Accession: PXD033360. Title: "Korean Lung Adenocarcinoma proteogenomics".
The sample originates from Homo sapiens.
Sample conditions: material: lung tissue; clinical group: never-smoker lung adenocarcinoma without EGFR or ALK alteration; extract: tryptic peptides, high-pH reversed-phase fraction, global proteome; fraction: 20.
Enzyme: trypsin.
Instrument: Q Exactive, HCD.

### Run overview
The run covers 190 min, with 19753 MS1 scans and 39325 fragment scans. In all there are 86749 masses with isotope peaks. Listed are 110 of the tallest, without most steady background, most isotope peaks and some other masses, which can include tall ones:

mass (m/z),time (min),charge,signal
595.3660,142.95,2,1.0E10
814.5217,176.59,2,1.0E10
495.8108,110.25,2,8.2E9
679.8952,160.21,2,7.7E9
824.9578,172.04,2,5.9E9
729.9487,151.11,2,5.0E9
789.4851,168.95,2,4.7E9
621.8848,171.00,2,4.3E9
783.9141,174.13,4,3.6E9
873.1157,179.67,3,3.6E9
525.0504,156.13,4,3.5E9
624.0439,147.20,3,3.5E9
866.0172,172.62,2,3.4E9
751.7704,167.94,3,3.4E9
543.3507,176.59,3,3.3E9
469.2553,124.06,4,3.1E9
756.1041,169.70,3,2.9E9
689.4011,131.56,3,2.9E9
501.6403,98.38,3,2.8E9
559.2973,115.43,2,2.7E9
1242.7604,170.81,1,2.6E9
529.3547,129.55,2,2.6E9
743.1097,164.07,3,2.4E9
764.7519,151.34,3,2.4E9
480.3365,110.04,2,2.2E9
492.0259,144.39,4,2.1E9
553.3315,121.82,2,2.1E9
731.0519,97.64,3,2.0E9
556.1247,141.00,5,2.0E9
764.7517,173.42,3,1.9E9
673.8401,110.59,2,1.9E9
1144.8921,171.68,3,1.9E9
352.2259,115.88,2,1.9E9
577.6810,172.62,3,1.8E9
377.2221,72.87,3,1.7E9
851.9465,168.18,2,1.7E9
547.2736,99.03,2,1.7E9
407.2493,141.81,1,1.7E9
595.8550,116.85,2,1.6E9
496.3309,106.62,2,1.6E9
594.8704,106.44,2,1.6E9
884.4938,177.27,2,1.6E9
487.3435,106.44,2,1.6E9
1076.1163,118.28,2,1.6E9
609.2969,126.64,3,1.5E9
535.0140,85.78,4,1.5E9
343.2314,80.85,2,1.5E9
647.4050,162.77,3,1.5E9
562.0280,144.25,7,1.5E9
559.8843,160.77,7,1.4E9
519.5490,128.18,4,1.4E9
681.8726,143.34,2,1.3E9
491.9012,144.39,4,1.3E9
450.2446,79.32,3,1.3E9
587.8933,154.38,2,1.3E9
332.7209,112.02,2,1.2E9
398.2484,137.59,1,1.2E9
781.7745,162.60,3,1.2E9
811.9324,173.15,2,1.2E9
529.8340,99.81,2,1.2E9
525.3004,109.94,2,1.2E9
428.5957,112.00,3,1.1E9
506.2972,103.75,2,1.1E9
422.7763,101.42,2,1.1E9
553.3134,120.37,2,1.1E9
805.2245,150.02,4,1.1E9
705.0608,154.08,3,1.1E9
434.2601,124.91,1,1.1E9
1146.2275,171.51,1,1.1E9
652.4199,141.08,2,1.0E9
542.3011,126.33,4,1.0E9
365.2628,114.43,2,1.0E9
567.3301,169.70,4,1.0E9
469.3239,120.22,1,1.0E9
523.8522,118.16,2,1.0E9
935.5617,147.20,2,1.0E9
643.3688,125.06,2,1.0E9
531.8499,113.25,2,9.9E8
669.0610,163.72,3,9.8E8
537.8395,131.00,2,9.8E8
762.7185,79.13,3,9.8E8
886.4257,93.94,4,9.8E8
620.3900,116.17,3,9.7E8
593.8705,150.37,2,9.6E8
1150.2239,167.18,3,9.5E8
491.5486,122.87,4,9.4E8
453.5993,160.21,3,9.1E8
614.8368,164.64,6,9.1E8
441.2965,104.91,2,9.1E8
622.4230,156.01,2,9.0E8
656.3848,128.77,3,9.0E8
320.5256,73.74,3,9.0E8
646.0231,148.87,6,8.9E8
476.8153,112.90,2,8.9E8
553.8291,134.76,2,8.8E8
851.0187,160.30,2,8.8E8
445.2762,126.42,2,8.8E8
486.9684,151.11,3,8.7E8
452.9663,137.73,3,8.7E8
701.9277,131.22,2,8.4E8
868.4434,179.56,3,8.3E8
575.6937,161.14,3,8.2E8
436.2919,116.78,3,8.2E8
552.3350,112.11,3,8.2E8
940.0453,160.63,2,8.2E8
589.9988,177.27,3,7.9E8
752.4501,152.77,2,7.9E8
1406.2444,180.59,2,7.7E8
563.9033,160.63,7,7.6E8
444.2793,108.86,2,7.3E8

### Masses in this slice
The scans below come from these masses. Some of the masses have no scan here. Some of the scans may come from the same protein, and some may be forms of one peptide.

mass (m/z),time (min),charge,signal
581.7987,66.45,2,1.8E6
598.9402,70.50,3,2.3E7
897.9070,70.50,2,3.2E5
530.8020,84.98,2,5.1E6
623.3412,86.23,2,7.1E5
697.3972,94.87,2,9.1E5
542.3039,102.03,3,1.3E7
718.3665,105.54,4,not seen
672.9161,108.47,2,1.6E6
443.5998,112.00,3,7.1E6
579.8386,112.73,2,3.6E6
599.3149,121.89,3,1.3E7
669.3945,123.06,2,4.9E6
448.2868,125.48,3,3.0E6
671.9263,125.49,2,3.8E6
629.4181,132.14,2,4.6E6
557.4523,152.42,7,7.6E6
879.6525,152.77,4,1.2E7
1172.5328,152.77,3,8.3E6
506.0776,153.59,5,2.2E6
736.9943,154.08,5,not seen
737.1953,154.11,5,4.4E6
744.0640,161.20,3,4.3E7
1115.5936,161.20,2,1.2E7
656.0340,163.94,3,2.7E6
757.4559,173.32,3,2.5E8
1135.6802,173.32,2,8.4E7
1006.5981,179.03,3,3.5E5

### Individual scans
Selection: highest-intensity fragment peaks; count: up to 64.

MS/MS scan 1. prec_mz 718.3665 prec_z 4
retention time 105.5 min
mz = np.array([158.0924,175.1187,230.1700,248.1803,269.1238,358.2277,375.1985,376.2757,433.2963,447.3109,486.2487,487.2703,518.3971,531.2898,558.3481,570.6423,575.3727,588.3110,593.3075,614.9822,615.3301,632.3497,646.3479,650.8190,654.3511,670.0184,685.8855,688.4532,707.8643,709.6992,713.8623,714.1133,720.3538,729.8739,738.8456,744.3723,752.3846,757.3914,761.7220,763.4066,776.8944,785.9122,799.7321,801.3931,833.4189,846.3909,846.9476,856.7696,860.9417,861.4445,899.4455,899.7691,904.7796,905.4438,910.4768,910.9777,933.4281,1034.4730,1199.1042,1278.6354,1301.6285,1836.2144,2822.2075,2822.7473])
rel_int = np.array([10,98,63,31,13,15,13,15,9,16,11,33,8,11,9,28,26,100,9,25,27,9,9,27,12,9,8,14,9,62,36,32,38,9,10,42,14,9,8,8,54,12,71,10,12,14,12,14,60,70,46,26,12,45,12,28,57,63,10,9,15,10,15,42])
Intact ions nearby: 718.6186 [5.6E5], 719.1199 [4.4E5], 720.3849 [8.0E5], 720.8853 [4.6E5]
ID: [TMT6plex]-QEQEGVERDRLPAVTSEEGGVAER, 99%
Source protein: Nesprin-2 (SYNE2, Q8WXH0)
Ion assignments:
| m/z | ion |
|---|---|
| 588.3110 | y(6) |
| 175.1187 | y(1) |
| 799.7321 | b(20)+++ |
| 861.4445 | b(13)-NH3++ isotope |
| 1034.4730 | y(10) |
| 230.1700 | tag ion |
| 709.6992 | y(20)+++ |
| 860.9417 | b(13)-NH3++ |
| 933.4281 | y(9) |
| 776.8944 | b(11)-NH3++ |
| 899.4455 | b(23)+++ |
| 744.3723 | b(4) |
| 720.3538 | b(10)-NH3++ |
| 713.8623 | precursor-H2O++++ |
| 487.2703 | b(2) |
| 714.1133 | precursor-NH3++++ |
| 615.3301 | b(3) |
| 650.8190 | b(9)++ |
| 1301.6285 | y(13) |
| 358.2277 | b(1) |
| 846.3909 | y(8) |
| 375.1985 | y(3) |
| 910.4768 | b(14)-NH3++ |
| 785.9122 | y(15)++ |
| 531.2898 | y(5) |
| 486.2487 | b(10)+++ |
| 1199.1042 | b(20)++ |
| 801.3931 | b(5) |
| 158.0924 | y(1)-NH3 |
| 707.8643 | y(14)++ |
| 593.3075 | b(8)++ |
| 761.7220 | b(18)+++ |

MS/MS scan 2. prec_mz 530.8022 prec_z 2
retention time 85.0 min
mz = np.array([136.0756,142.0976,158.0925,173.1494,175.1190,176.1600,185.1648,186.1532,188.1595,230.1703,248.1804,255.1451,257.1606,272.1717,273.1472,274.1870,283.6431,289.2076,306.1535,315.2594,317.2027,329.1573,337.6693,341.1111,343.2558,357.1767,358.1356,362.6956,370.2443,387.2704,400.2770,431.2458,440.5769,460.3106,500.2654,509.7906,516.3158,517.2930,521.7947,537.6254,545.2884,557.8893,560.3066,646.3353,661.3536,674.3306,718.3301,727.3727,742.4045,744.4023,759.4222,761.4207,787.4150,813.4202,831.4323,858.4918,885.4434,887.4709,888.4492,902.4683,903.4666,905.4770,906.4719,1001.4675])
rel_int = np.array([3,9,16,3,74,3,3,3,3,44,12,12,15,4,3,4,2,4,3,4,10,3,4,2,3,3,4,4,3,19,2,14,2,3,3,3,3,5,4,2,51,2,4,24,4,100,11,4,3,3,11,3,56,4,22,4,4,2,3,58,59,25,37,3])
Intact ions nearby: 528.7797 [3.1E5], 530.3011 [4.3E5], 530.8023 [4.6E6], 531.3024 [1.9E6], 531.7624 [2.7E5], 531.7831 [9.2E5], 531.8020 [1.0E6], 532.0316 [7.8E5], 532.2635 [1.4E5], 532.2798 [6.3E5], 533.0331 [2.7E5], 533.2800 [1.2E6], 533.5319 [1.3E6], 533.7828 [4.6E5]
ID: [TMT6plex]-SNNELVR, 99%
Source protein: Small ribosomal subunit protein eS8 (RPS8, P62241)
Ion assignments:
| m/z | ion |
|---|---|
| 674.3306 | b(4) |
| 175.1190 | y(1) |
| 787.4150 | b(5) |
| 545.2884 | b(3) |
| 230.1703 | tag ion |
| 646.3353 | a(4) |
| 387.2704 | y(3) |
| 158.0925 | y(1)-NH3 |
| 257.1606 | y(2)-NH3 |
| 431.2458 | b(2) |
| 759.4222 | a(5) |
| 317.2027 | b(1) |
| 517.2930 | a(3) |
| 727.3727 | y(6)-NH3 |
| 289.2076 | a(1) |
| 521.7947 | precursor-H2O++ |
| 274.1870 | y(2) |
| 358.1356 | int NNE |
| 744.4023 | y(6) |
| 357.1767 | int NEL |
| 516.3158 | y(4) |
| 370.2443 | y(3)-NH3 |

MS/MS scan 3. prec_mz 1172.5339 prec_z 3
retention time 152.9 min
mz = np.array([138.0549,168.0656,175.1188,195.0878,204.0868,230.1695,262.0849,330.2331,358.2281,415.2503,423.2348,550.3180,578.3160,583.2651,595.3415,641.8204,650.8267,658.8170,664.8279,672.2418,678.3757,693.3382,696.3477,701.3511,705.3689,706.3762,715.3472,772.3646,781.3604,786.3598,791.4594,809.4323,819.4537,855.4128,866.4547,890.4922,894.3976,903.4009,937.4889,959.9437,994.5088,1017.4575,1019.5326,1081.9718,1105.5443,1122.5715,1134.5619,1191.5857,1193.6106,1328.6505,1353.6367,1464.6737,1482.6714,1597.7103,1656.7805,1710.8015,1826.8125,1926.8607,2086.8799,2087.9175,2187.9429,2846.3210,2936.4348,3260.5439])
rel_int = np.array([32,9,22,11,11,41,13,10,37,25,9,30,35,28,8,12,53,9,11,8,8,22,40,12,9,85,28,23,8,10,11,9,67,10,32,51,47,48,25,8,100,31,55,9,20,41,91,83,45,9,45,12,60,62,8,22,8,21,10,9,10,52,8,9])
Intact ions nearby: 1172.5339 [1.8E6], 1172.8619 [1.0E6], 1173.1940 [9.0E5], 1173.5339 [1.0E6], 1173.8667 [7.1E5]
ID: [TMT6plex]-QGYQLAEDGHTC[Carbamidomethyl]TDIDEC[Carbamidomethyl]AQGAGILC[Carbamidomethyl]TFR, 99%
Source protein: Fibulin-2 (FBLN2, P98095)
Ion assignments:
| m/z | ion |
|---|---|
| 994.5088 | y(9) |
| 1134.5619 | b(8) |
| 706.3762 | b(4) |
| 1191.5857 | b(9) |
| 819.4537 | b(5) |
| 1597.7103 | y(14) |
| 1482.6714 | y(13) |
| 1019.5326 | b(7) |
| 890.4922 | b(6) |
| 903.4009 | b(14)++ |
| 894.3976 | b(14)-H2O++ |
| 1353.6367 | y(12) |
| 1193.6106 | y(11) |
| 230.1695 | tag ion |
| 1122.5715 | y(10) |
| 696.3477 | y(5) |
| 358.2281 | b(1) |
| 578.3160 | b(3) |
| 866.4547 | y(7) |
| 1017.4575 | b(16)++ |
| 550.3180 | a(3) |
| 583.2651 | y(4) |
| 715.3472 | b(11)++ |
| 415.2503 | b(2) |
| 937.4889 | y(8) |
| 175.1188 | y(1) |
| 1710.8015 | y(15) |
| 1926.8607 | y(17) |
| 1105.5443 | y(10)-NH3 |
| 262.0849 | int TC[Carbamidomethyl] |
| 1464.6737 | y(13)-H2O |
| 195.0878 | int GH |
| 664.8279 | b(10)++ |
| 791.4594 | a(5) |
| 2086.8799 | y(18) |
| 330.2331 | a(1) |
| 2187.9429 | y(19) |
| 786.3598 | b(12)-H2O++ |
| 1328.6505 | b(10) |
| 1081.9718 | b(17)++ |
| 809.4323 | y(6) |
| 423.2348 | y(3) |
| 678.3757 | a(4) |
| 959.9437 | b(15)++ |

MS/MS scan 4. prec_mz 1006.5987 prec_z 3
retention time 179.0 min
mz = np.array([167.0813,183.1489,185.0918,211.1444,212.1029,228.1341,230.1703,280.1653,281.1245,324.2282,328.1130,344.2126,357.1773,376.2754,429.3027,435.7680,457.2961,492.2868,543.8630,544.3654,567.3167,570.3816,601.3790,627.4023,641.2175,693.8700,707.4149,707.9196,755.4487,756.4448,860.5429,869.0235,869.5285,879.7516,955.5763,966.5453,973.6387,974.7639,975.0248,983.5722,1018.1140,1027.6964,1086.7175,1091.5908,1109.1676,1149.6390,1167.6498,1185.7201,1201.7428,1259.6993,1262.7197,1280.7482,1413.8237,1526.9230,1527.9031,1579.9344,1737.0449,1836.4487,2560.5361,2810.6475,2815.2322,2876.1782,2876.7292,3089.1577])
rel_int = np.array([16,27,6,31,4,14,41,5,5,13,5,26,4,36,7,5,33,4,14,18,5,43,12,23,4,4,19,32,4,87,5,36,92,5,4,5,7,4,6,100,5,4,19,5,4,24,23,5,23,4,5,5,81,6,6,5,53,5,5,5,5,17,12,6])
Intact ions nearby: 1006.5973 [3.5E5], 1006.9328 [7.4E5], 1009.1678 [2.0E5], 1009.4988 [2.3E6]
ID: [TMT6plex]-NLLGELNPSIPLLPDDILSQIRK[TMT6plex] with an M+1 precursor, 99%
Source protein: Nesprin-2 (SYNE2, Q8WXH0)
Ion assignments:
| m/z | ion |
|---|---|
| 983.5722 | b(7) |
| 869.5285 | b(6) |
| 756.4448 | b(5) |
| 1413.8237 | y(10) |
| 1737.0449 | y(13) |
| 570.3816 | b(3) |
| 230.1703 | tag ion |
| 869.0235 | y(13)++ |
| 376.2754 | y(1) |
| 457.2961 | b(2) |
| 707.9196 | y(10)++ isotope |
| 211.1444 | int IP |
| 183.1489 | int IP-CO |
| 344.2126 | b(1) |
| 1149.6390 | b(9)-H2O |
| 627.4023 | b(4) |
| 1201.7428 | y(8) |
| 1167.6498 | b(9) |
| 1086.7175 | y(7) |
| 707.4149 | y(10)++ |
| 544.3654 | y(7)++ isotope |
| 167.0813 | int PS-H2O |
| 543.8630 | y(7)++ |
| 228.1341 | int LN |
| 324.2282 | int IPL |
| 601.3790 | y(8)++ |
| 429.3027 | a(2) |
| 973.6387 | y(6) |
| 185.0918 | int PS |
| 1526.9230 | y(11) |
| 1262.7197 | b(10)-H2O |
| 328.1130 | int PDD |
| 860.5429 | y(5) |
| 966.5453 | b(7)-NH3 |
| 1280.7482 | b(10) |
| 755.4487 | y(11)-NH3++ |
| 955.5763 | a(7) |
| 212.1029 | int NP |
| 357.1773 | int ELN |

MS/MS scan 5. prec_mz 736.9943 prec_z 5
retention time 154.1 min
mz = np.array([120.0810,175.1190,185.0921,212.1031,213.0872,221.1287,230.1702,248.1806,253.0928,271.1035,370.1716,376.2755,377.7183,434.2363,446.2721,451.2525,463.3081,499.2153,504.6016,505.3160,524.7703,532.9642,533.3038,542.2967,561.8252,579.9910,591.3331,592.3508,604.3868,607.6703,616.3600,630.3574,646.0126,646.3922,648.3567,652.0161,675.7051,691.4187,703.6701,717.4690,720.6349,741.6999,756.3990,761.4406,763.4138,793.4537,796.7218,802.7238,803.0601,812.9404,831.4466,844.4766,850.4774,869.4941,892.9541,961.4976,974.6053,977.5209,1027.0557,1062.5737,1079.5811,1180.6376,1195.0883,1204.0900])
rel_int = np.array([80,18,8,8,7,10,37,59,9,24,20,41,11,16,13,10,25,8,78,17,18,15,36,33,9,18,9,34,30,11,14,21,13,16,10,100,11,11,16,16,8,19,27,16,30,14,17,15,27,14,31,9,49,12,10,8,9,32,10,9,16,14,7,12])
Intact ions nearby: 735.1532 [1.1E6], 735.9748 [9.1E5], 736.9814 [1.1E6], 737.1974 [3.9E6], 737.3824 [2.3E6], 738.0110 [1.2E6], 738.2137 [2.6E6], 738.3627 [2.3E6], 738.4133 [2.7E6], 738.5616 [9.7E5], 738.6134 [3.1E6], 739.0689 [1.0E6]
ID: [TMT6plex]-RGPESLPVGHHDIITDVATFQTTQGFIVTASR with an M+1 precursor, 98%
Source protein: Phosphoinositide 3-kinase regulatory subunit 4 (PIK3R4, Q99570)
Ion assignments:
| m/z | ion |
|---|---|
| 652.0161 | b(16)+++ |
| 120.0810 | immonium F |
| 504.6016 | b(12)+++ |
| 850.4774 | y(8) |
| 230.1702 | tag ion |
| 533.3038 | y(5) |
| 542.2967 | b(13)+++ |
| 977.5209 | b(16)++ |
| 756.3990 | b(12)++ |
| 630.3574 | b(10)++ |
| 175.1190 | y(1) |
| 579.9910 | b(14)+++ |
| 1079.5811 | y(10) |
| 434.2363 | y(4) |
| 646.3922 | y(6) |
| 1180.6376 | y(11) |
| 812.9404 | b(13)++ |
| 793.4537 | y(7) |
| 1027.0557 | b(17)++ |
| 1062.5737 | b(18)++ |
| 561.8252 | b(9)++ |
| 253.0928 | int HD |

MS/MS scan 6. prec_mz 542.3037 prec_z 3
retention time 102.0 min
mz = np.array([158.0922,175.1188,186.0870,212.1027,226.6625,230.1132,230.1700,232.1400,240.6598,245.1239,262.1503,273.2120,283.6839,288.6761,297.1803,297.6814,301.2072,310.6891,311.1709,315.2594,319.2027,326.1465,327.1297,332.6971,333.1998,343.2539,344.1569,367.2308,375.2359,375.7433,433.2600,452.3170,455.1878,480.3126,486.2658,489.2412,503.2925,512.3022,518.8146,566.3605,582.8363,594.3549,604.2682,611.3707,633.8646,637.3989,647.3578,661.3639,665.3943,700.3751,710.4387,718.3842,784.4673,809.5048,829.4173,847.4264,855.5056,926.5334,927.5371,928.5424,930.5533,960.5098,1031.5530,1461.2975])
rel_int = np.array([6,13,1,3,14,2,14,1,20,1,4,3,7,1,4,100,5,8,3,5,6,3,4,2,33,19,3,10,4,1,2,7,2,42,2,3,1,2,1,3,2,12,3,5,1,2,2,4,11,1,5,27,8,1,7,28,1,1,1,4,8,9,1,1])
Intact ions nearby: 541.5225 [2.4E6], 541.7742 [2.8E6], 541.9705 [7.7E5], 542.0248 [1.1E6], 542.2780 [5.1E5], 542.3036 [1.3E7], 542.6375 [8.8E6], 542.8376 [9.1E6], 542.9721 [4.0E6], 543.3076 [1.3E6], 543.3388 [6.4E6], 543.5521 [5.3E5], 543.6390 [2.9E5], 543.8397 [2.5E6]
ID: [TMT6plex]-LHNAIEGGTQLSR, 99%
Source protein: H/ACA ribonucleoprotein complex subunit DKC1 (DKC1, O60832)
Ion assignments:
| m/z | ion |
|---|---|
| 297.6814 | b(3)++ |
| 480.3126 | b(2) |
| 333.1998 | b(4)++ |
| 847.4264 | y(8) |
| 718.3842 | y(7) |
| 240.6598 | b(2)++ |
| 343.2539 | b(1) |
| 230.1700 | tag ion |
| 175.1188 | y(1) |
| 594.3549 | b(3) |
| 665.3943 | b(4) |
| 960.5098 | y(9) |
| 452.3170 | a(2) |
| 829.4173 | y(8)-H2O |
| 158.0922 | y(1)-NH3 |
| 315.2594 | a(1) |
| 375.2359 | y(3) |
| 661.3639 | y(6) |
| 262.1503 | y(2) |
| 212.1027 | int TQ-H2O |
| 344.1569 | int GGTQ |
| 566.3605 | a(3) |
| 230.1132 | int TQ |
| 637.3989 | a(4) |
| 486.2658 | y(4)-NH3 |
| 186.0870 | int NA |
| 700.3751 | y(7)-H2O |
| 288.6761 | b(3)-H2O++ |
| 245.1239 | y(2)-NH3 |
| 503.2925 | y(4) |
| 1031.5530 | y(10) |

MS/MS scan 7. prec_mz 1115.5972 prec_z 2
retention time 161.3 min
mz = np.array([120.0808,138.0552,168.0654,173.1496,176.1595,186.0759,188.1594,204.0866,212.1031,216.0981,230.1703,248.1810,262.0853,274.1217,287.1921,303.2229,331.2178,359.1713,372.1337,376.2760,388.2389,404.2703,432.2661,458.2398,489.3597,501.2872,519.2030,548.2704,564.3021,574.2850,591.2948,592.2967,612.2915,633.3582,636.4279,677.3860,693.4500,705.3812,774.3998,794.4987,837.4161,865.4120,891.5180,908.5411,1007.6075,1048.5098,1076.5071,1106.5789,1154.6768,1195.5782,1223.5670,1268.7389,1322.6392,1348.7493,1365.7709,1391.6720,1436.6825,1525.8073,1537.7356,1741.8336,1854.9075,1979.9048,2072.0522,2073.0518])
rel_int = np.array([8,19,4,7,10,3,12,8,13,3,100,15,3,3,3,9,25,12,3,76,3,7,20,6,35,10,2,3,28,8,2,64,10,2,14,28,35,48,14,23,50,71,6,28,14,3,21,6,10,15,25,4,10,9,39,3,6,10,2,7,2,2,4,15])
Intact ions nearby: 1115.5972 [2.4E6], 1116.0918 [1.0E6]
ID: [TMT6plex]-TTC[Carbamidomethyl]LC[Carbamidomethyl]PNFVNTGFIK[TMT6plex], 99%
Source protein: Estradiol 17-beta-dehydrogenase 11 (HSD17B11, Q8NBQ5)
Ion assignments:
| m/z | ion |
|---|---|
| 230.1703 | tag ion |
| 376.2760 | y(1) |
| 865.4120 | b(5) |
| 592.2967 | b(3) |
| 837.4161 | a(5) |
| 705.3812 | b(4) |
| 1365.7709 | y(10) |
| 489.3597 | y(2) |
| 693.4500 | y(4) |
| 677.3860 | a(4) |
| 908.5411 | y(6) |
| 564.3021 | a(3) |
| 331.2178 | b(1) |
| 1223.5670 | b(8) |
| 794.4987 | y(5) |
| 1076.5071 | b(7) |
| 432.2661 | b(2) |
| 1195.5782 | a(8) |
| 636.4279 | y(3) |
| 1007.6075 | y(7) |
| 212.1031 | int PN |
| 359.1713 | int PNF |
| 1525.8073 | y(11) |
| 1322.6392 | b(9) |
| 1154.6768 | y(8) |
| 1348.7493 | y(10)-NH3 |
| 303.2229 | a(1) |
| 120.0808 | immonium F |
| 574.2850 | b(3)-H2O |
| 1741.8336 | b(13) |
| 404.2703 | a(2) |
| 458.2398 | int PNFV |
| 1106.5789 | precursor-H2O++ |
| 1436.6825 | b(10) |
| 891.5180 | y(6)-NH3 |
| 216.0981 | int NT |
| 274.1217 | int C[Carbamidomethyl]L |
| 262.0853 | int TC[Carbamidomethyl] |
| 1048.5098 | a(7) |
| 372.1337 | int C[Carbamidomethyl]PN |
| 1854.9075 | b(14) |
| 519.2030 | int C[Carbamidomethyl]PNF |
| 1537.7356 | b(11) |

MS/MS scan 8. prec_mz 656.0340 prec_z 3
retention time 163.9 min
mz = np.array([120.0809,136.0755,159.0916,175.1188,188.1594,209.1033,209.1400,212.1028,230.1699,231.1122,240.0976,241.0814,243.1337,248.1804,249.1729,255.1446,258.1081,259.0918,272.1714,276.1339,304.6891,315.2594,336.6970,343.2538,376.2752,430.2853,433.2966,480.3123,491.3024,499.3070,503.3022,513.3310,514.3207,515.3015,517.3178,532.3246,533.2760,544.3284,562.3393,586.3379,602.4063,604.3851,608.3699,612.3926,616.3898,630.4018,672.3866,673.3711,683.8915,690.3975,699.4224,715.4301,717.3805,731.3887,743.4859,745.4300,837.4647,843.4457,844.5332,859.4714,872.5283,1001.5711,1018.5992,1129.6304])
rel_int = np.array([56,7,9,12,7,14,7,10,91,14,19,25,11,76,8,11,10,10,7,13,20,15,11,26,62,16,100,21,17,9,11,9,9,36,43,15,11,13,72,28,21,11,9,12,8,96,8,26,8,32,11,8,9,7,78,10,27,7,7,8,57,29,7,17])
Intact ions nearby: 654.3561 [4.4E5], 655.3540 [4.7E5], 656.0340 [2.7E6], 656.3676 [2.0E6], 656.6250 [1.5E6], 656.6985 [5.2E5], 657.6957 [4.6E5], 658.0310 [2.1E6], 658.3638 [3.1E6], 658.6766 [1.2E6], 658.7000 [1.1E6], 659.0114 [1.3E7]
ID: [TMT6plex]-ISSLLEEQFQQ[Deamidated]GK[TMT6plex], 99%
Source protein: Small ribosomal subunit protein eS8 (RPS8, P62241)
Ion assignments:
| m/z | ion |
|---|---|
| 433.2966 | y(2) |
| 630.4018 | b(4) |
| 230.1699 | tag ion |
| 743.4859 | b(5) |
| 562.3393 | y(3) |
| 376.2752 | y(1) |
| 872.5283 | b(6) |
| 120.0809 | immonium F |
| 517.3178 | b(3) |
| 690.3975 | y(4) |
| 1001.5711 | b(7) |
| 837.4647 | y(5) |
| 343.2538 | b(1) |
| 673.3711 | y(4)-NH3 |
| 241.0814 | int EE-H2O |
| 602.4063 | a(4) |
| 240.0976 | int EQ-H2O |
| 1129.6304 | b(8) |
| 430.2853 | b(2) |
| 315.2594 | a(1) |
| 544.3284 | y(3)-H2O |
| 276.1339 | int QF |
| 612.3926 | b(4)-H2O |
| 243.1337 | int LE |
| 258.1081 | int EQ |
| 259.0918 | int EE |
| 499.3070 | b(3)-H2O |
| 672.3866 | y(4)-H2O |
| 844.5332 | a(6) |

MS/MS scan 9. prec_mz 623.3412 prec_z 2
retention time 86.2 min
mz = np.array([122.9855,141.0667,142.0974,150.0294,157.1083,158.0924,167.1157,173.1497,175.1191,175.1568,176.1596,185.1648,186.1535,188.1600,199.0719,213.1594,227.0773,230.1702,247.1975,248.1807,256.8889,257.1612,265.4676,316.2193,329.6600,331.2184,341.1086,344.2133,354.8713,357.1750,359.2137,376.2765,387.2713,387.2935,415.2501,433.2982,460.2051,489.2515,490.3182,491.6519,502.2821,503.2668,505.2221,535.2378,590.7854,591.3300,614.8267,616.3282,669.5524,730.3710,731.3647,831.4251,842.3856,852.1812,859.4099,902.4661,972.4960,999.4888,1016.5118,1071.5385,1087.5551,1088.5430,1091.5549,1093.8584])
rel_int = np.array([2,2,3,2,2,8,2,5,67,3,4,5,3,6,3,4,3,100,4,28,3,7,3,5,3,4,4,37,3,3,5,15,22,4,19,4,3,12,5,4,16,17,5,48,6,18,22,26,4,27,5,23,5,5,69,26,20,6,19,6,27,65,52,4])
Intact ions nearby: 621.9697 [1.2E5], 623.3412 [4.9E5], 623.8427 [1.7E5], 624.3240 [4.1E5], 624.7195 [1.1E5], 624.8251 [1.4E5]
Compared with scan 2, the neutral mass is about 185.08 Da heavier. The peaks in common include scan 2's y(1) and y(3). Moved by the same mass: scan 2's b(1) to 502.2821 (b(3) here), b(2) to 616.3282 (b(4) here), b(3) to 730.3710 (b(5) here), b(4) to 859.4099 (b(6) here), b(5) to 972.4960 (b(7) here).
ID: [TMT6plex]-NASNNELVR, 99%
Source protein: Small ribosomal subunit protein eS8 (RPS8, P62241)
Ion assignments:
| m/z | ion |
|---|---|
| 230.1702 | tag ion |
| 859.4099 | b(6) |
| 175.1191 | y(1) |
| 344.2133 | b(1) |
| 730.3710 | b(5) |
| 616.3282 | b(4) |
| 902.4661 | y(8) |
| 831.4251 | y(7) |
| 614.8267 | precursor-NH3++ |
| 387.2713 | y(3) |
| 972.4960 | b(7) |
| 415.2501 | b(2) |
| 502.2821 | b(3) |
| 158.0924 | y(1)-NH3 |
| 257.1612 | y(2)-NH3 |
| 316.2193 | a(1) |
| 842.3856 | b(6)-NH3 |
| 185.1648 | int LV-CO |
| 213.1594 | int LV |
| 357.1750 | int NEL |
| 157.1083 | y(1)-H2O |

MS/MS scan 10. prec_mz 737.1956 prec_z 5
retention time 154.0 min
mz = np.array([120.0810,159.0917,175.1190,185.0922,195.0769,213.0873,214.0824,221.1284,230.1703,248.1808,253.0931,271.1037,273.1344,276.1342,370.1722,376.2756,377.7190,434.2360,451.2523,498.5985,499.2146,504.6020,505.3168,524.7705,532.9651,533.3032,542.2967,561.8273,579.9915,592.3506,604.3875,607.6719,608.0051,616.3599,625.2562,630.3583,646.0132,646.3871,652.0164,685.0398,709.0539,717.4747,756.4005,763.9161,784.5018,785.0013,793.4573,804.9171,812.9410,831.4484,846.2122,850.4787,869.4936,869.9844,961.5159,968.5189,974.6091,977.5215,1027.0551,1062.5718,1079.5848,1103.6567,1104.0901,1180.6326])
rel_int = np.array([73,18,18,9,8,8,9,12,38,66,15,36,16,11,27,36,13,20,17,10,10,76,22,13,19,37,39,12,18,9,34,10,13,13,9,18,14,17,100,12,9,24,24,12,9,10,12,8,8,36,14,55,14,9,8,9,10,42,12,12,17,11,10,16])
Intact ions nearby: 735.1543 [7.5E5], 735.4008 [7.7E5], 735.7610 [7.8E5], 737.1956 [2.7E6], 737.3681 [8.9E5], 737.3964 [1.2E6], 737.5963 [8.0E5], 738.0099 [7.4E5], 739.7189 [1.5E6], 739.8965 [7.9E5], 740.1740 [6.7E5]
ID: [TMT6plex]-RGPESLPVGHHDIITDVATFQTTQGFIVTASR with an M+2 precursor, 98%
Source protein: Phosphoinositide 3-kinase regulatory subunit 4 (PIK3R4, Q99570)
Ion assignments:
| m/z | ion |
|---|---|
| 652.0164 | b(16)+++ |
| 504.6020 | b(12)+++ |
| 120.0810 | immonium F |
| 850.4787 | y(8) |
| 977.5215 | b(16)++ |
| 542.2967 | b(13)+++ |
| 230.1703 | tag ion |
| 533.3032 | y(5) |
| 756.4005 | b(12)++ |
| 434.2360 | y(4) |
| 630.3583 | b(10)++ |
| 579.9915 | b(14)+++ |
| 175.1190 | y(1) |
| 646.3871 | y(6) |
| 1079.5848 | y(10) |
| 1180.6326 | y(11) |
| 253.0931 | int HD |
| 561.8273 | b(9)++ |
| 793.4573 | y(7) |
| 685.0398 | b(17)+++ |
| 1027.0551 | b(17)++ |
| 1062.5718 | b(18)++ |
| 276.1342 | int FQ |
| 1104.0901 | b(19)-H2O++ |
| 968.5189 | b(16)-H2O++ |
| 812.9410 | b(13)++ |
| 961.5159 | y(9)-NH3 |

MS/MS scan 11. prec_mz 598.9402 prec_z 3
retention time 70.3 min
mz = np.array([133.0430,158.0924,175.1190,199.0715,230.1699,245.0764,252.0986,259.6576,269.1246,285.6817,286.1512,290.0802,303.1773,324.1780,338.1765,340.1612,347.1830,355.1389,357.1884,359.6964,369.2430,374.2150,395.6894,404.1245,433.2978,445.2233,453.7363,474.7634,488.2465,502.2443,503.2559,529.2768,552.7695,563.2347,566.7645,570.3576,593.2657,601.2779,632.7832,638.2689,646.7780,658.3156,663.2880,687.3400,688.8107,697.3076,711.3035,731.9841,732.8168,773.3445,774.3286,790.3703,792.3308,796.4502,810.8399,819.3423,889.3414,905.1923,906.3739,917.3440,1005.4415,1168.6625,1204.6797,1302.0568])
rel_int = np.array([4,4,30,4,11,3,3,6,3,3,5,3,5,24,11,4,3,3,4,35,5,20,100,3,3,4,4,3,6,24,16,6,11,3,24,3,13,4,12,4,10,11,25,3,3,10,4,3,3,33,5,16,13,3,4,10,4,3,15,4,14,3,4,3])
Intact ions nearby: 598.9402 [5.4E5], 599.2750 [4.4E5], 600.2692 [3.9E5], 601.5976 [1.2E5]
ID: [TMT6plex]-RC[Carbamidomethyl]EDVNEC[Carbamidomethyl]EAQR, 99%
Source protein: Fibulin-2 (FBLN2, P98095)
Ion assignments:
| m/z | ion |
|---|---|
| 395.6894 | b(4)++ |
| 773.3445 | b(4)-NH3 |
| 175.1190 | y(1) |
| 663.2880 | y(5) |
| 566.7645 | b(7)++ |
| 502.2443 | b(6)++ |
| 374.2150 | y(3) |
| 790.3703 | b(4) |
| 503.2559 | y(4) |
| 906.3739 | y(7) |
| 1005.4415 | y(8) |
| 593.2657 | precursor-NH3+++ |
| 792.3308 | y(6) |
| 338.1765 | b(3)++ |
| 658.3156 | b(3)-NH3 |
| 230.1699 | tag ion |
| 646.7780 | b(8)++ |
| 529.2768 | b(2)-NH3 |
| 303.1773 | y(2) |
| 286.1512 | y(2)-NH3 |
| 357.1884 | y(3)-NH3 |
| 158.0924 | y(1)-NH3 |
| 133.0430 | immonium C(cam) |
| 711.3035 | b(9)++ |
| 445.2233 | b(5)++ |
| 638.2689 | b(8)-NH3++ |
| 889.3414 | y(7)-NH3 |
| 404.1245 | int NEC[Carbamidomethyl] |
| 290.0802 | int C[Carbamidomethyl]E |
| 245.0764 | int ED |

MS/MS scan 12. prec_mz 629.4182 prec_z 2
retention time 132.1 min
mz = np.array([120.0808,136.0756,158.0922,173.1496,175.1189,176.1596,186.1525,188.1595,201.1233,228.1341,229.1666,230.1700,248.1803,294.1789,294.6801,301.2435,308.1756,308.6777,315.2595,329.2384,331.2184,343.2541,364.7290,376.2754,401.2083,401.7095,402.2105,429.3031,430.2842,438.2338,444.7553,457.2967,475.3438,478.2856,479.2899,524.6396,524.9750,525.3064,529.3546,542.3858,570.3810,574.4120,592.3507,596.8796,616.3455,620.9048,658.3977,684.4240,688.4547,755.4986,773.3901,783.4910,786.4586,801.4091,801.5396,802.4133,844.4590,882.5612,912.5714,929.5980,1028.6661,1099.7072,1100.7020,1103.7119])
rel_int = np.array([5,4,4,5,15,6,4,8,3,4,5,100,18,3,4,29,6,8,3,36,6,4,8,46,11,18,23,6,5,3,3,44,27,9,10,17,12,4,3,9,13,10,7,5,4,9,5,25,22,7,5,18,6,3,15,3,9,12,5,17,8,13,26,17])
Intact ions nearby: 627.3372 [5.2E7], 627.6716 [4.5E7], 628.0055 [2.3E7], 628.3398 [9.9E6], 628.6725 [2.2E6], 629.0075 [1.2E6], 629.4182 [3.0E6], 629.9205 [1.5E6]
ID: [TMT6plex]-VQINVVK[TMT6plex], 99%
Source protein: Nesprin-2 (SYNE2, Q8WXH0)
Ion assignments:
| m/z | ion |
|---|---|
| 230.1700 | tag ion |
| 376.2754 | y(1) |
| 457.2967 | b(2) |
| 329.2384 | b(1) |
| 301.2435 | a(1) |
| 475.3438 | y(2) |
| 684.4240 | b(4) |
| 688.4547 | y(4) |
| 783.4910 | b(5) |
| 929.5980 | y(6) |
| 801.5396 | y(5) |
| 570.3810 | b(3) |
| 882.5612 | b(6) |
| 574.4120 | y(3) |
| 620.9048 | precursor-NH3++ |
| 542.3858 | a(3) |
| 755.4986 | a(5) |
| 429.3031 | a(2) |
| 912.5714 | y(6)-NH3 |
| 228.1341 | int IN |

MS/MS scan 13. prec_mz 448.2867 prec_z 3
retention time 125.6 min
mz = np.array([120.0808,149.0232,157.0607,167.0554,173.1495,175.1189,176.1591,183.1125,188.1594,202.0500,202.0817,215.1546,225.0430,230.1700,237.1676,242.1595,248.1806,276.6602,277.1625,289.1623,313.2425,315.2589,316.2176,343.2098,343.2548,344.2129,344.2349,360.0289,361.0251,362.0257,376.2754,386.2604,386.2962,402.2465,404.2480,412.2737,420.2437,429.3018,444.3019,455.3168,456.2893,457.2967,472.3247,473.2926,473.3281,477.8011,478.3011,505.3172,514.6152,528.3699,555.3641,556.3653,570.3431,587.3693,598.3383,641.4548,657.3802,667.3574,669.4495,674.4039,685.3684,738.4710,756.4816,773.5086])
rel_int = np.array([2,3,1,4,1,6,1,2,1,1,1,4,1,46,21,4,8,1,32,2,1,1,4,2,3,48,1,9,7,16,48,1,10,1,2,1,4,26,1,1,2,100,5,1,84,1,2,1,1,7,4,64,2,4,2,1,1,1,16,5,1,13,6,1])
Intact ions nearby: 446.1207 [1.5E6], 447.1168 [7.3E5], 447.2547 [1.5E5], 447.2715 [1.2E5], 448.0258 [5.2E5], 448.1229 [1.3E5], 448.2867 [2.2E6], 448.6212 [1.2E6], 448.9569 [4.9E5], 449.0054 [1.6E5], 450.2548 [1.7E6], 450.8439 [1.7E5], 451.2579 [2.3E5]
ID: [TMT6plex]-NIVLSNPK[TMT6plex], 99%
Source protein: Enoyl-CoA hydratase domain-containing protein 3, mitochondrial (ECHDC3, Q96DC8)
Ion assignments:
| m/z | ion |
|---|---|
| 457.2967 | b(2) |
| 473.3281 | y(2) |
| 556.3653 | b(3) |
| 344.2129 | b(1) |
| 376.2754 | y(1) |
| 230.1700 | tag ion |
| 429.3018 | a(2) |
| 237.1676 | y(2)++ |
| 669.4495 | b(4) |
| 738.4710 | b(5)-H2O |
| 528.3699 | a(3) |
| 756.4816 | b(5) |
| 674.4039 | y(4) |
| 316.2176 | a(1) |
| 587.3693 | y(3) |
| 570.3431 | y(3)-NH3 |
| 455.3168 | y(2)-H2O |
| 641.4548 | a(4) |
| 202.0817 | int SN |
| 657.3802 | y(4)-NH3 |

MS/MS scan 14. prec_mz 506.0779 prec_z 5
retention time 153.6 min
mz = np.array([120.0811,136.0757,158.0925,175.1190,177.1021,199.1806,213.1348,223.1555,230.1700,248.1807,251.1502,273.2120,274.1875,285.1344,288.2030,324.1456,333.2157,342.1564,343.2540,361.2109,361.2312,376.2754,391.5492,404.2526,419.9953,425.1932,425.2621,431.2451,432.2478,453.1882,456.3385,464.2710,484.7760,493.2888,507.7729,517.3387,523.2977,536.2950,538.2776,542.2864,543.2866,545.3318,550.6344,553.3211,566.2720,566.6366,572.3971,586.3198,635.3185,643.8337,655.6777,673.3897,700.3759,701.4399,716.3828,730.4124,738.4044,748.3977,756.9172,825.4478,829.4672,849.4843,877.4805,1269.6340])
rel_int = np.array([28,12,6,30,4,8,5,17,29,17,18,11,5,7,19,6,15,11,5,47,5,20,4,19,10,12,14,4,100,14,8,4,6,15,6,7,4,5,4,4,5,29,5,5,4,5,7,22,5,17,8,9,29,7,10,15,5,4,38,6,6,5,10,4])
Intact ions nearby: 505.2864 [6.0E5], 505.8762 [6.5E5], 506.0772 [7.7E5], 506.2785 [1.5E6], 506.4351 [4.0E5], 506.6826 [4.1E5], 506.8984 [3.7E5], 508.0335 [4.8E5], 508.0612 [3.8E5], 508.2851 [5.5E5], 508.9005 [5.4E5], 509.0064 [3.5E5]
ID: [TMT6plex]-MAIQGFHLIDADRIYQHLR, 99%
Source protein: Nesprin-2 (SYNE2, Q8WXH0)
Ion assignments:
| m/z | ion |
|---|---|
| 432.2478 | b(2) |
| 361.2109 | b(1) |
| 756.9172 | y(12)++ |
| 175.1190 | y(1) |
| 700.3759 | y(11)++ |
| 230.1700 | tag ion |
| 545.3318 | b(3) |
| 120.0811 | immonium F |
| 586.3198 | y(9)++ |
| 404.2526 | a(2) |
| 288.2030 | y(2) |
| 251.1502 | int HL |
| 643.8337 | y(10)++ |
| 223.1555 | int HL-CO |
| 730.4124 | b(5) |
| 493.2888 | y(7)++ |
| 333.2157 | a(1) |
| 425.2621 | y(3) |
| 136.0757 | immonium Y |
| 342.1564 | int GFH |
| 877.4805 | b(6) |
| 716.3828 | y(5) |
| 673.3897 | b(4) |
| 285.1344 | int FH |
| 517.3387 | a(3) |
| 829.4672 | y(6) |
| 507.7729 | b(7)++ |
| 484.7760 | y(7)-NH3++ |
| 825.4478 | y(13)++ |
| 158.0925 | y(1)-NH3 |
| 213.1348 | y(3)++ |
| 849.4843 | a(6) |
| 553.3211 | y(4) |
| 635.3185 | y(10)-NH3++ |
| 566.6366 | b(13)+++ |
| 550.6344 | y(13)+++ |
| 536.2950 | y(4)-NH3 |
| 748.3977 | y(12)-NH3++ |
| 1269.6340 | y(10)-NH3 |
| 542.2864 | y(8)-NH3++ |

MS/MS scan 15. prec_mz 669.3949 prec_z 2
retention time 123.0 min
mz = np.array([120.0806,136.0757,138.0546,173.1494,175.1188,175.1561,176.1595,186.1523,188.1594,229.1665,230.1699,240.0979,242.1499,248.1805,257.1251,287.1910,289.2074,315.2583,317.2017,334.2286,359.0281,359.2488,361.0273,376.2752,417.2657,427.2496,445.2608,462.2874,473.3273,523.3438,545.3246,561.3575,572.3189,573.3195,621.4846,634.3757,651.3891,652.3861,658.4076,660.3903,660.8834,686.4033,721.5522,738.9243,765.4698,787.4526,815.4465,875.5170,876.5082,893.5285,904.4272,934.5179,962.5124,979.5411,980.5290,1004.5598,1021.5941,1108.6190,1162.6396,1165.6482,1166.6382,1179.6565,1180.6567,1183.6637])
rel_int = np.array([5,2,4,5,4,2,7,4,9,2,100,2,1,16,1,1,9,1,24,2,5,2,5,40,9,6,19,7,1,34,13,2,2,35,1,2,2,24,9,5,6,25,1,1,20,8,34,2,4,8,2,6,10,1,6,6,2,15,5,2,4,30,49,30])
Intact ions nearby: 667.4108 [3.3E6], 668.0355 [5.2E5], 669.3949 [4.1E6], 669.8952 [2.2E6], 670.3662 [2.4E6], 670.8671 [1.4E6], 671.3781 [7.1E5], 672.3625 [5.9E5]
ID: [TMT6plex]-SQQLEFK[TMT6plex], 99%
Source protein: Nesprin-2 (SYNE2, Q8WXH0)
Ion assignments:
| m/z | ion |
|---|---|
| 230.1699 | tag ion |
| 376.2752 | y(1) |
| 573.3195 | b(3) |
| 523.3438 | y(2) |
| 815.4465 | b(5) |
| 686.4033 | b(4) |
| 652.3861 | y(3) |
| 317.2017 | b(1) |
| 765.4698 | y(4) |
| 445.2608 | b(2) |
| 545.3246 | a(3) |
| 962.5124 | b(6) |
| 289.2074 | a(1) |
| 417.2657 | a(2) |
| 658.4076 | a(4) |
| 787.4526 | a(5) |
| 893.5285 | y(5) |
| 660.8834 | precursor-NH3++ |
| 427.2496 | b(2)-H2O |
| 934.5179 | a(6) |
| 1004.5598 | y(6)-NH3 |
| 660.3903 | precursor-H2O++ |
| 120.0806 | immonium F |
| 876.5082 | y(5)-NH3 |
| 875.5170 | y(5)-H2O |
| 634.3757 | y(3)-H2O |
| 1021.5941 | y(6) |
| 359.2488 | y(1)-NH3 |
| 242.1499 | int QL |
| 257.1251 | int QQ |

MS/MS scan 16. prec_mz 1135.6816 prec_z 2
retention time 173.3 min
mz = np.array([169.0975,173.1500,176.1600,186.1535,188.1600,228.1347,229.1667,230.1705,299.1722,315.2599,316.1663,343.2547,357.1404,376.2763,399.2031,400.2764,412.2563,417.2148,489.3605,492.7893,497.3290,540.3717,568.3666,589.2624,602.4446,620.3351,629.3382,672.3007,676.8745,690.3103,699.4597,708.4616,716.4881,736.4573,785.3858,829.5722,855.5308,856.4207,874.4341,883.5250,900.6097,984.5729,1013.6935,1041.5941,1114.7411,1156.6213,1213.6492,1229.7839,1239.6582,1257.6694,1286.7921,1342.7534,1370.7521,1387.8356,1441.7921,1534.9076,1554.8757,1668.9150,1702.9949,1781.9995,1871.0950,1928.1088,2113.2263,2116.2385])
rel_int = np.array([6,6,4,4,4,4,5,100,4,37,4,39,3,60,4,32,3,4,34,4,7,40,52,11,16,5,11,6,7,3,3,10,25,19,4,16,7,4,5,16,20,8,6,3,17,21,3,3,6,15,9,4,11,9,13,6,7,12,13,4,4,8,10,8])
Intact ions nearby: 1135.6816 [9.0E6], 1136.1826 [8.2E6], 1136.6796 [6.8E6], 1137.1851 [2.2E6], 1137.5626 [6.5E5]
ID: [TMT6plex]-IGPAPAFTGDTIALNIIK[TMT6plex], 99%
Source protein: Fibulin-2 (FBLN2, P98095)
Ion assignments:
| m/z | ion |
|---|---|
| 230.1705 | tag ion |
| 376.2763 | y(1) |
| 568.3666 | b(4) |
| 540.3717 | a(4) |
| 343.2547 | b(1) |
| 315.2599 | a(1) |
| 489.3605 | y(2) |
| 400.2764 | b(2) |
| 716.4881 | y(4) |
| 1156.6213 | b(10) |
| 900.6097 | y(6) |
| 736.4573 | b(6) |
| 1114.7411 | y(8) |
| 602.4446 | y(3) |
| 883.5250 | b(7) |
| 829.5722 | y(5) |
| 1257.6694 | b(11) |
| 1702.9949 | y(14) |
| 1441.7921 | b(13) |
| 1668.9150 | b(15) |
| 589.2624 | int PAFTGD |
| 1370.7521 | b(12) |
| 708.4616 | a(6) |
| 1286.7921 | y(10) |
| 1387.8356 | y(11) |
| 1928.1088 | y(17) |
| 984.5729 | b(8) |
| 497.3290 | b(3) |
| 855.5308 | a(7) |
| 1554.8757 | b(14) |
| 169.0975 | int PA |
| 1534.9076 | y(12) |
| 1239.6582 | b(11)-H2O |
| 1013.6935 | y(7) |
| 228.1347 | int LN |
| 299.1722 | int ALN |
| 1781.9995 | b(16) |
| 1871.0950 | y(16) |
| 1342.7534 | a(12) |
| 417.2148 | int PAFT |
| 316.1663 | int PAF |
| 1041.5941 | b(9) |
| 412.2563 | int IALN |
| 699.4597 | y(4)-NH3 |

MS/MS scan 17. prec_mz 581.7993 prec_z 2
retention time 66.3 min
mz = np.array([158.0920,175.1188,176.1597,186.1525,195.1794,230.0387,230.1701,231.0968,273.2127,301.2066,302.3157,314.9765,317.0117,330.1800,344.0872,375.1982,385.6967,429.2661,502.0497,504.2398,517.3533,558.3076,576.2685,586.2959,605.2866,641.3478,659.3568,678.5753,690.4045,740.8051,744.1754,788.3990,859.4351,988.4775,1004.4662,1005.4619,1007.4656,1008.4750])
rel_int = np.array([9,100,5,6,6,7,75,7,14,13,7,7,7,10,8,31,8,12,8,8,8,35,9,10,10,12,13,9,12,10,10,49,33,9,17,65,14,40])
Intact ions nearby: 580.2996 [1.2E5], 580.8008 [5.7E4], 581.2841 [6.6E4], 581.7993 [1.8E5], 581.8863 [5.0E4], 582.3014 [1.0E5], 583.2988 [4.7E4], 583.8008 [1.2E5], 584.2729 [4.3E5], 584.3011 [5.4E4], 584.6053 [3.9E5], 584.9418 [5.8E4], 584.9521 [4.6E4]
ID: [TMT6plex]-AQETEAER, 99%
Source protein: Nesprin-2 (SYNE2, Q8WXH0)
Ion assignments:
| m/z | ion |
|---|---|
| 175.1188 | y(1) |
| 230.1701 | tag ion |
| 788.3990 | b(5) |
| 558.3076 | b(3) |
| 859.4351 | b(6) |
| 375.1982 | y(3) |
| 273.2127 | a(1) |
| 659.3568 | b(4) |
| 301.2066 | b(1) |
| 641.3478 | b(4)-H2O |
| 429.2661 | b(2) |
| 605.2866 | y(5) |
| 988.4775 | b(7) |
| 158.0920 | y(1)-NH3 |
| 504.2398 | y(4) |
| 231.0968 | int ET |

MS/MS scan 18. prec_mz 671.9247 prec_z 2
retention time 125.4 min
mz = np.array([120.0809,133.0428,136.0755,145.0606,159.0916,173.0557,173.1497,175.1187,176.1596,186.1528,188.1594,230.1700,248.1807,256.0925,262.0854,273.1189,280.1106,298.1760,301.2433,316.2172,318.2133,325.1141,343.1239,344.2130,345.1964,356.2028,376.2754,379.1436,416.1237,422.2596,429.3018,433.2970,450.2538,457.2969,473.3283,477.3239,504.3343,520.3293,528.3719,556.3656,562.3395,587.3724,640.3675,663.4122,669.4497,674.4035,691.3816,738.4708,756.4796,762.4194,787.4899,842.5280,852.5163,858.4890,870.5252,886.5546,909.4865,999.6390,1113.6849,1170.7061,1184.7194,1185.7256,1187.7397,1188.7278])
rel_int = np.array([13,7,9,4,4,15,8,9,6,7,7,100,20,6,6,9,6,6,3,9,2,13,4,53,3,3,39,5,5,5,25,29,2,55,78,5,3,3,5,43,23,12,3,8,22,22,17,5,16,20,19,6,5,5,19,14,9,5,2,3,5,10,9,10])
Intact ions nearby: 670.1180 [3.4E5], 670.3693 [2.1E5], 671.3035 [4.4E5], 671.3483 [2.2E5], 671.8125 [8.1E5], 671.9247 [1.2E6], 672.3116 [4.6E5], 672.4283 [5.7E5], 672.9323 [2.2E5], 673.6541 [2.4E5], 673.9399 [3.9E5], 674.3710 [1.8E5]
The same neutral mass as scan 13, in a different charge state and at about the same time. Recurring here: scan 13's b(2), b(3), b(4), b(5), y(1), y(2), y(3) and y(4).
ID: [TMT6plex]-NIVLSNPK[TMT6plex], 99%
Source protein: Enoyl-CoA hydratase domain-containing protein 3, mitochondrial (ECHDC3, Q96DC8)
Ion assignments:
| m/z | ion |
|---|---|
| 230.1700 | tag ion |
| 473.3283 | y(2) |
| 457.2969 | b(2) |
| 344.2130 | b(1) |
| 556.3656 | b(3) |
| 376.2754 | y(1) |
| 429.3018 | a(2) |
| 674.4035 | y(4) |
| 669.4497 | b(4) |
| 787.4899 | y(5) |
| 870.5252 | b(6) |
| 756.4796 | b(5) |
| 886.5546 | y(6) |
| 587.3724 | y(3) |
| 316.2172 | a(1) |
| 663.4122 | precursor-NH3++ |
| 842.5280 | a(6) |
| 852.5163 | b(6)-H2O |
| 999.6390 | y(7) |
| 528.3719 | a(3) |
| 738.4708 | b(5)-H2O |

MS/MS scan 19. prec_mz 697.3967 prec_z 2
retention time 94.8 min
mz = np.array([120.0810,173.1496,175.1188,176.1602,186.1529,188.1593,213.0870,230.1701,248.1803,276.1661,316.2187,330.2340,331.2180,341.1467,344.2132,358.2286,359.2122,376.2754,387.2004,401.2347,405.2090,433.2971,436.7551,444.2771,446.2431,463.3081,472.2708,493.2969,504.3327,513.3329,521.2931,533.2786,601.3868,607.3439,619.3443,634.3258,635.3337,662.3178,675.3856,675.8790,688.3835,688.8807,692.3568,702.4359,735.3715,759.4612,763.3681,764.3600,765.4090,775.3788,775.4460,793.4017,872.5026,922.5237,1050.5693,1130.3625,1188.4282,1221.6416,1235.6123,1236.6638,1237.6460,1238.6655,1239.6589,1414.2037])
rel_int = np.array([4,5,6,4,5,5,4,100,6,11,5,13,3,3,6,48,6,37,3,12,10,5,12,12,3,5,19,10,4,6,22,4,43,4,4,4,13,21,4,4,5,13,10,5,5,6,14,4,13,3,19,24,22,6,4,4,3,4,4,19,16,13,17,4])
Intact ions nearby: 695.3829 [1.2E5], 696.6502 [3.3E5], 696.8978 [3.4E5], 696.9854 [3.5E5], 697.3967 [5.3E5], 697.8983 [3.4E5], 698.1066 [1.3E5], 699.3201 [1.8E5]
ID: [TMT6plex]-NGAYGTPQK[TMT6plex], 99%
Source protein: Isoform 3 of Choline transporter-like protein 2 (SLC44A2, Q8IWA5-3)
Ion assignments:
| m/z | ion |
|---|---|
| 230.1701 | tag ion |
| 601.3868 | y(3) |
| 376.2754 | y(1) |
| 793.4017 | b(6) |
| 472.2708 | b(3) |
| 765.4090 | a(6) |
| 688.8807 | precursor-NH3++ |
| 635.3337 | b(4) |
| 401.2347 | b(2) |
| 444.2771 | a(3) |
| 692.3568 | b(5) |
| 344.2132 | b(1) |
| 759.4612 | y(5) |
| 922.5237 | y(6) |
| 316.2187 | a(1) |
| 702.4359 | y(4) |
| 688.3835 | precursor-H2O++ |
| 607.3439 | a(4) |
| 1050.5693 | y(8) |
| 504.3327 | y(2) |

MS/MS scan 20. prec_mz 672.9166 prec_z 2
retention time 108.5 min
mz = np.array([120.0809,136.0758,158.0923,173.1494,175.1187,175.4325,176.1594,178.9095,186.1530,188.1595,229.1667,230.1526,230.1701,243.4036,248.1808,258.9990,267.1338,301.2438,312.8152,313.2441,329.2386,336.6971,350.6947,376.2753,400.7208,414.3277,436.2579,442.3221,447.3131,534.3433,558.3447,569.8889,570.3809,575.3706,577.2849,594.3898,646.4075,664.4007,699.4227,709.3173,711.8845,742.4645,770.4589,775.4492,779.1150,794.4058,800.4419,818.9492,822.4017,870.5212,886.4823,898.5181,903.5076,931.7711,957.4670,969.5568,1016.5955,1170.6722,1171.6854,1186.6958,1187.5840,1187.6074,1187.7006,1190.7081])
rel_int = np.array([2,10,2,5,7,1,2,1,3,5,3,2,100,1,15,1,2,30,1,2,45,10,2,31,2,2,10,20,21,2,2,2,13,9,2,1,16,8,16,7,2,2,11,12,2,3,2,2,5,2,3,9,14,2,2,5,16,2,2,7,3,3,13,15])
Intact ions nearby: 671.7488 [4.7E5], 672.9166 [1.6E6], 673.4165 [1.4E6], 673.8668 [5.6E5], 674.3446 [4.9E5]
ID: [TMT6plex]-VIQEAQAK[TMT6plex], 99%
Source protein: Transmembrane 6 superfamily member 1 (TM6SF1, Q9BZW5)
Ion assignments:
| m/z | ion |
|---|---|
| 230.1701 | tag ion |
| 329.2386 | b(1) |
| 376.2753 | y(1) |
| 301.2438 | a(1) |
| 447.3131 | y(2) |
| 442.3221 | b(2) |
| 699.4227 | b(4) |
| 646.4075 | y(4) |
| 1016.5955 | y(7) |
| 903.5076 | y(6) |
| 570.3809 | b(3) |
| 775.4492 | y(5) |
| 770.4589 | b(5) |
| 575.3706 | y(3) |
| 898.5181 | b(6) |
| 664.4007 | precursor-NH3++ |
| 969.5568 | b(7) |
| 886.4823 | y(6)-NH3 |
| 414.3277 | a(2) |
| 870.5212 | a(6) |
| 558.3447 | y(3)-NH3 |
| 742.4645 | a(5) |

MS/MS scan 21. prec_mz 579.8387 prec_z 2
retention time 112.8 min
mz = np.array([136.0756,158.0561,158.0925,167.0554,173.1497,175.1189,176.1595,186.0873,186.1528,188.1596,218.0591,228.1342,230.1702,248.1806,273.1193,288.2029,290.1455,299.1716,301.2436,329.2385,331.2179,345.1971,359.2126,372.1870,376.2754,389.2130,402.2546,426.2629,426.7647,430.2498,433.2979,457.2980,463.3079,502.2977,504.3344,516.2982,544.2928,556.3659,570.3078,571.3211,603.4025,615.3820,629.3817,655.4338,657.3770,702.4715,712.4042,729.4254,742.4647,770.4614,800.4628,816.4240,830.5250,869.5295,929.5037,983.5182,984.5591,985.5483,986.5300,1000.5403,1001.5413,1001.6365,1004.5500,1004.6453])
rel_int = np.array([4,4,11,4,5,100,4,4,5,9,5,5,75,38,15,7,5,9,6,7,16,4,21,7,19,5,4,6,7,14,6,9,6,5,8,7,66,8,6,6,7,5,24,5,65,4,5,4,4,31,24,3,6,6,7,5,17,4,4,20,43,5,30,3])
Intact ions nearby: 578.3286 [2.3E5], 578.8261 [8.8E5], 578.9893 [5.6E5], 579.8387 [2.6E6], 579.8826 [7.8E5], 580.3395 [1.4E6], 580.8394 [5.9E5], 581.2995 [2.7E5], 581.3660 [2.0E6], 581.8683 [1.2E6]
ID: [TMT6plex]-EANIIVDR, 99%
Source protein: Nesprin-2 (SYNE2, Q8WXH0)
Ion assignments:
| m/z | ion |
|---|---|
| 175.1189 | y(1) |
| 230.1702 | tag ion |
| 544.2928 | b(3) |
| 657.3770 | b(4) |
| 770.4614 | b(5) |
| 800.4628 | y(7) |
| 629.3817 | a(4) |
| 359.2126 | b(1) |
| 984.5591 | b(7) |
| 331.2179 | a(1) |
| 273.1193 | y(2)-NH3 |
| 430.2498 | b(2) |
| 158.0925 | y(1)-NH3 |
| 299.1716 | int ANI |
| 516.2982 | a(3) |
| 372.1870 | y(3)-NH3 |
| 869.5295 | b(6) |
| 571.3211 | precursor-NH3++ |
| 290.1455 | y(2) |
| 502.2977 | y(4) |
| 615.3820 | y(5) |
| 712.4042 | y(6)-NH3 |
| 228.1342 | int NI |
| 389.2130 | y(3) |
| 742.4647 | a(5) |
| 729.4254 | y(6) |
| 402.2546 | a(2) |
| 186.0873 | int AN |
Probably mixed in: [TMT6plex]-VQVVAGK[TMT6plex] (2+), giving y(1) 376.2754, y(2) 433.2979, b(2) 457.2980, y(3) 504.3344, b(3) 556.3659, y(4) 603.4025, b(4) 655.4338, y(5) 702.4715, y(6) 830.5250

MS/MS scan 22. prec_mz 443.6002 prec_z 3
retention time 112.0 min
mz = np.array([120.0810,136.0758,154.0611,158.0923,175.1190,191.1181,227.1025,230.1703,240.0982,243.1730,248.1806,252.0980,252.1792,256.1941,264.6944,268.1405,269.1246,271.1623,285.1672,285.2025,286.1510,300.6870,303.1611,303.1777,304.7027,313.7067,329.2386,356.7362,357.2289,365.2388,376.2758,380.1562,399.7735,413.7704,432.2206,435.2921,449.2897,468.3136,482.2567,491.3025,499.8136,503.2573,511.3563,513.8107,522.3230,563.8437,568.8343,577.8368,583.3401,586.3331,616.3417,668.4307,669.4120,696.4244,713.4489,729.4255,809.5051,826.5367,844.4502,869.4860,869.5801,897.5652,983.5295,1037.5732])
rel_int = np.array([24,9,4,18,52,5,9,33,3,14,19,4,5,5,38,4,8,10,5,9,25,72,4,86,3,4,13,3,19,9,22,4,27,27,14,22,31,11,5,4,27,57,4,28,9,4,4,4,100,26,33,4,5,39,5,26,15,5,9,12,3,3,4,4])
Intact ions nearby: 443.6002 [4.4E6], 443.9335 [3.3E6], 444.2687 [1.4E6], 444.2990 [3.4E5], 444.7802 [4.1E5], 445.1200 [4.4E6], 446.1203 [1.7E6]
ID: [TMT6plex]-VRDLLAEQR, 99%
Source protein: Protein THEM6 (THEM6, Q8WUY1)
Ion assignments:
| m/z | ion |
|---|---|
| 583.3401 | b(3)-NH3 |
| 303.1777 | y(2) |
| 300.6870 | b(3)++ |
| 503.2573 | y(4) |
| 175.1190 | y(1) |
| 696.4244 | b(4)-NH3 |
| 230.1703 | tag ion |
| 616.3417 | y(5) |
| 449.2897 | b(6)++ |
| 513.8107 | b(7)++ |
| 413.7704 | b(5)++ |
| 729.4255 | y(6) |
| 286.1510 | y(2)-NH3 |
| 357.2289 | b(4)++ |
| 158.0923 | y(1)-NH3 |
| 809.5051 | b(5)-NH3 |
| 432.2206 | y(3) |
| 243.1730 | b(2)++ |
| 329.2386 | b(1) |
| 468.3136 | b(2)-NH3 |
| 844.4502 | y(7) |
| 713.4489 | b(4) |
| 826.5367 | b(5) |
| 285.1672 | y(2)-H2O |
| 568.8343 | b(8)-H2O++ |
| 577.8368 | b(8)++ |
| 983.5295 | y(8)-NH3 |
| 869.5801 | a(6) |
| 897.5652 | b(6) |

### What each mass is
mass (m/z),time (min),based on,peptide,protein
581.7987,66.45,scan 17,[TMT6plex]-AQETEAER,SYNE2
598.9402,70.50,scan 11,[TMT6plex]-RC[Carbamidomethyl]EDVNEC[Carbamidomethyl]EAQR,FBLN2
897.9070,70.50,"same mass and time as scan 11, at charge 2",[TMT6plex]-RC[Carbamidomethyl]EDVNEC[Carbamidomethyl]EAQR,FBLN2
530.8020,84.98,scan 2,[TMT6plex]-SNNELVR,RPS8
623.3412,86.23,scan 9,[TMT6plex]-NASNNELVR,RPS8
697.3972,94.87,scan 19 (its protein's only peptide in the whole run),[TMT6plex]-NGAYGTPQK[TMT6plex],SLC44A2 (rests on one peptide)
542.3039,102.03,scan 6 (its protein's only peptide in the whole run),[TMT6plex]-LHNAIEGGTQLSR,DKC1 (rests on one peptide)
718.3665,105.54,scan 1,[TMT6plex]-QEQEGVERDRLPAVTSEEGGVAER,SYNE2
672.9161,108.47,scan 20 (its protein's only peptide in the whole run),[TMT6plex]-VIQEAQAK[TMT6plex],TM6SF1 (rests on one peptide)
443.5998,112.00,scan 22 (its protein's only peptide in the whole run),[TMT6plex]-VRDLLAEQR,THEM6 (rests on one peptide)
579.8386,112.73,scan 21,[TMT6plex]-EANIIVDR,SYNE2
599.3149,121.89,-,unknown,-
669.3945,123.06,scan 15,[TMT6plex]-SQQLEFK[TMT6plex],SYNE2
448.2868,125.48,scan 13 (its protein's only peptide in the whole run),[TMT6plex]-NIVLSNPK[TMT6plex],ECHDC3 (rests on one peptide)
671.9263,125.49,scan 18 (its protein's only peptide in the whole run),[TMT6plex]-NIVLSNPK[TMT6plex],ECHDC3 (rests on one peptide)
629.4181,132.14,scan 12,[TMT6plex]-VQINVVK[TMT6plex],SYNE2
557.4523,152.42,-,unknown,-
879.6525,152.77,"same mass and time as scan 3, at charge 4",[TMT6plex]-QGYQLAEDGHTC[Carbamidomethyl]TDIDEC[Carbamidomethyl]AQGAGILC[Carbamidomethyl]TFR,FBLN2
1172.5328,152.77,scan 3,[TMT6plex]-QGYQLAEDGHTC[Carbamidomethyl]TDIDEC[Carbamidomethyl]AQGAGILC[Carbamidomethyl]TFR,FBLN2
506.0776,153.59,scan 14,[TMT6plex]-MAIQGFHLIDADRIYQHLR,SYNE2
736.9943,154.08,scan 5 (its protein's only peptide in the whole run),[TMT6plex]-RGPESLPVGHHDIITDVATFQTTQGFIVTASR with an M+1 precursor,PIK3R4 (rests on one peptide)
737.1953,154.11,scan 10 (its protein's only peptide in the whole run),[TMT6plex]-RGPESLPVGHHDIITDVATFQTTQGFIVTASR with an M+2 precursor,PIK3R4 (rests on one peptide)
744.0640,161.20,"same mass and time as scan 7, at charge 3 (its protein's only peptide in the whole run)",[TMT6plex]-TTC[Carbamidomethyl]LC[Carbamidomethyl]PNFVNTGFIK[TMT6plex],HSD17B11 (rests on one peptide)
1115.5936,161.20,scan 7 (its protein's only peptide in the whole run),[TMT6plex]-TTC[Carbamidomethyl]LC[Carbamidomethyl]PNFVNTGFIK[TMT6plex],HSD17B11 (rests on one peptide)
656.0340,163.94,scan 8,[TMT6plex]-ISSLLEEQFQQ[Deamidated]GK[TMT6plex],RPS8
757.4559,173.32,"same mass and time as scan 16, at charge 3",[TMT6plex]-IGPAPAFTGDTIALNIIK[TMT6plex],FBLN2
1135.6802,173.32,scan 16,[TMT6plex]-IGPAPAFTGDTIALNIIK[TMT6plex],FBLN2
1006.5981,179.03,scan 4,[TMT6plex]-NLLGELNPSIPLLPDDILSQIRK[TMT6plex] with an M+1 precursor,SYNE2

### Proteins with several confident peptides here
- Scans 1, 4, 12, 14, 15, 17 and 21: 7 peptides of Nesprin-2 (SYNE2, Q8WXH0). These scans cover residues 823-829, 1244-1262, 1619-1626, 2745-2767, 2826-2832, 3349-3356 and 4073-4096 of its 6885 residues.
- Scans 2, 8 and 9: 3 peptides of Small ribosomal subunit protein eS8 (RPS8, P62241). These scans cover residues 84-92 and 158-170 of its 208 residues.
- Scans 3, 11 and 16: 3 peptides of Fibulin-2 (FBLN2, P98095). These scans cover residues 940-951, 969-997 and 1106-1123 of its 1184 residues.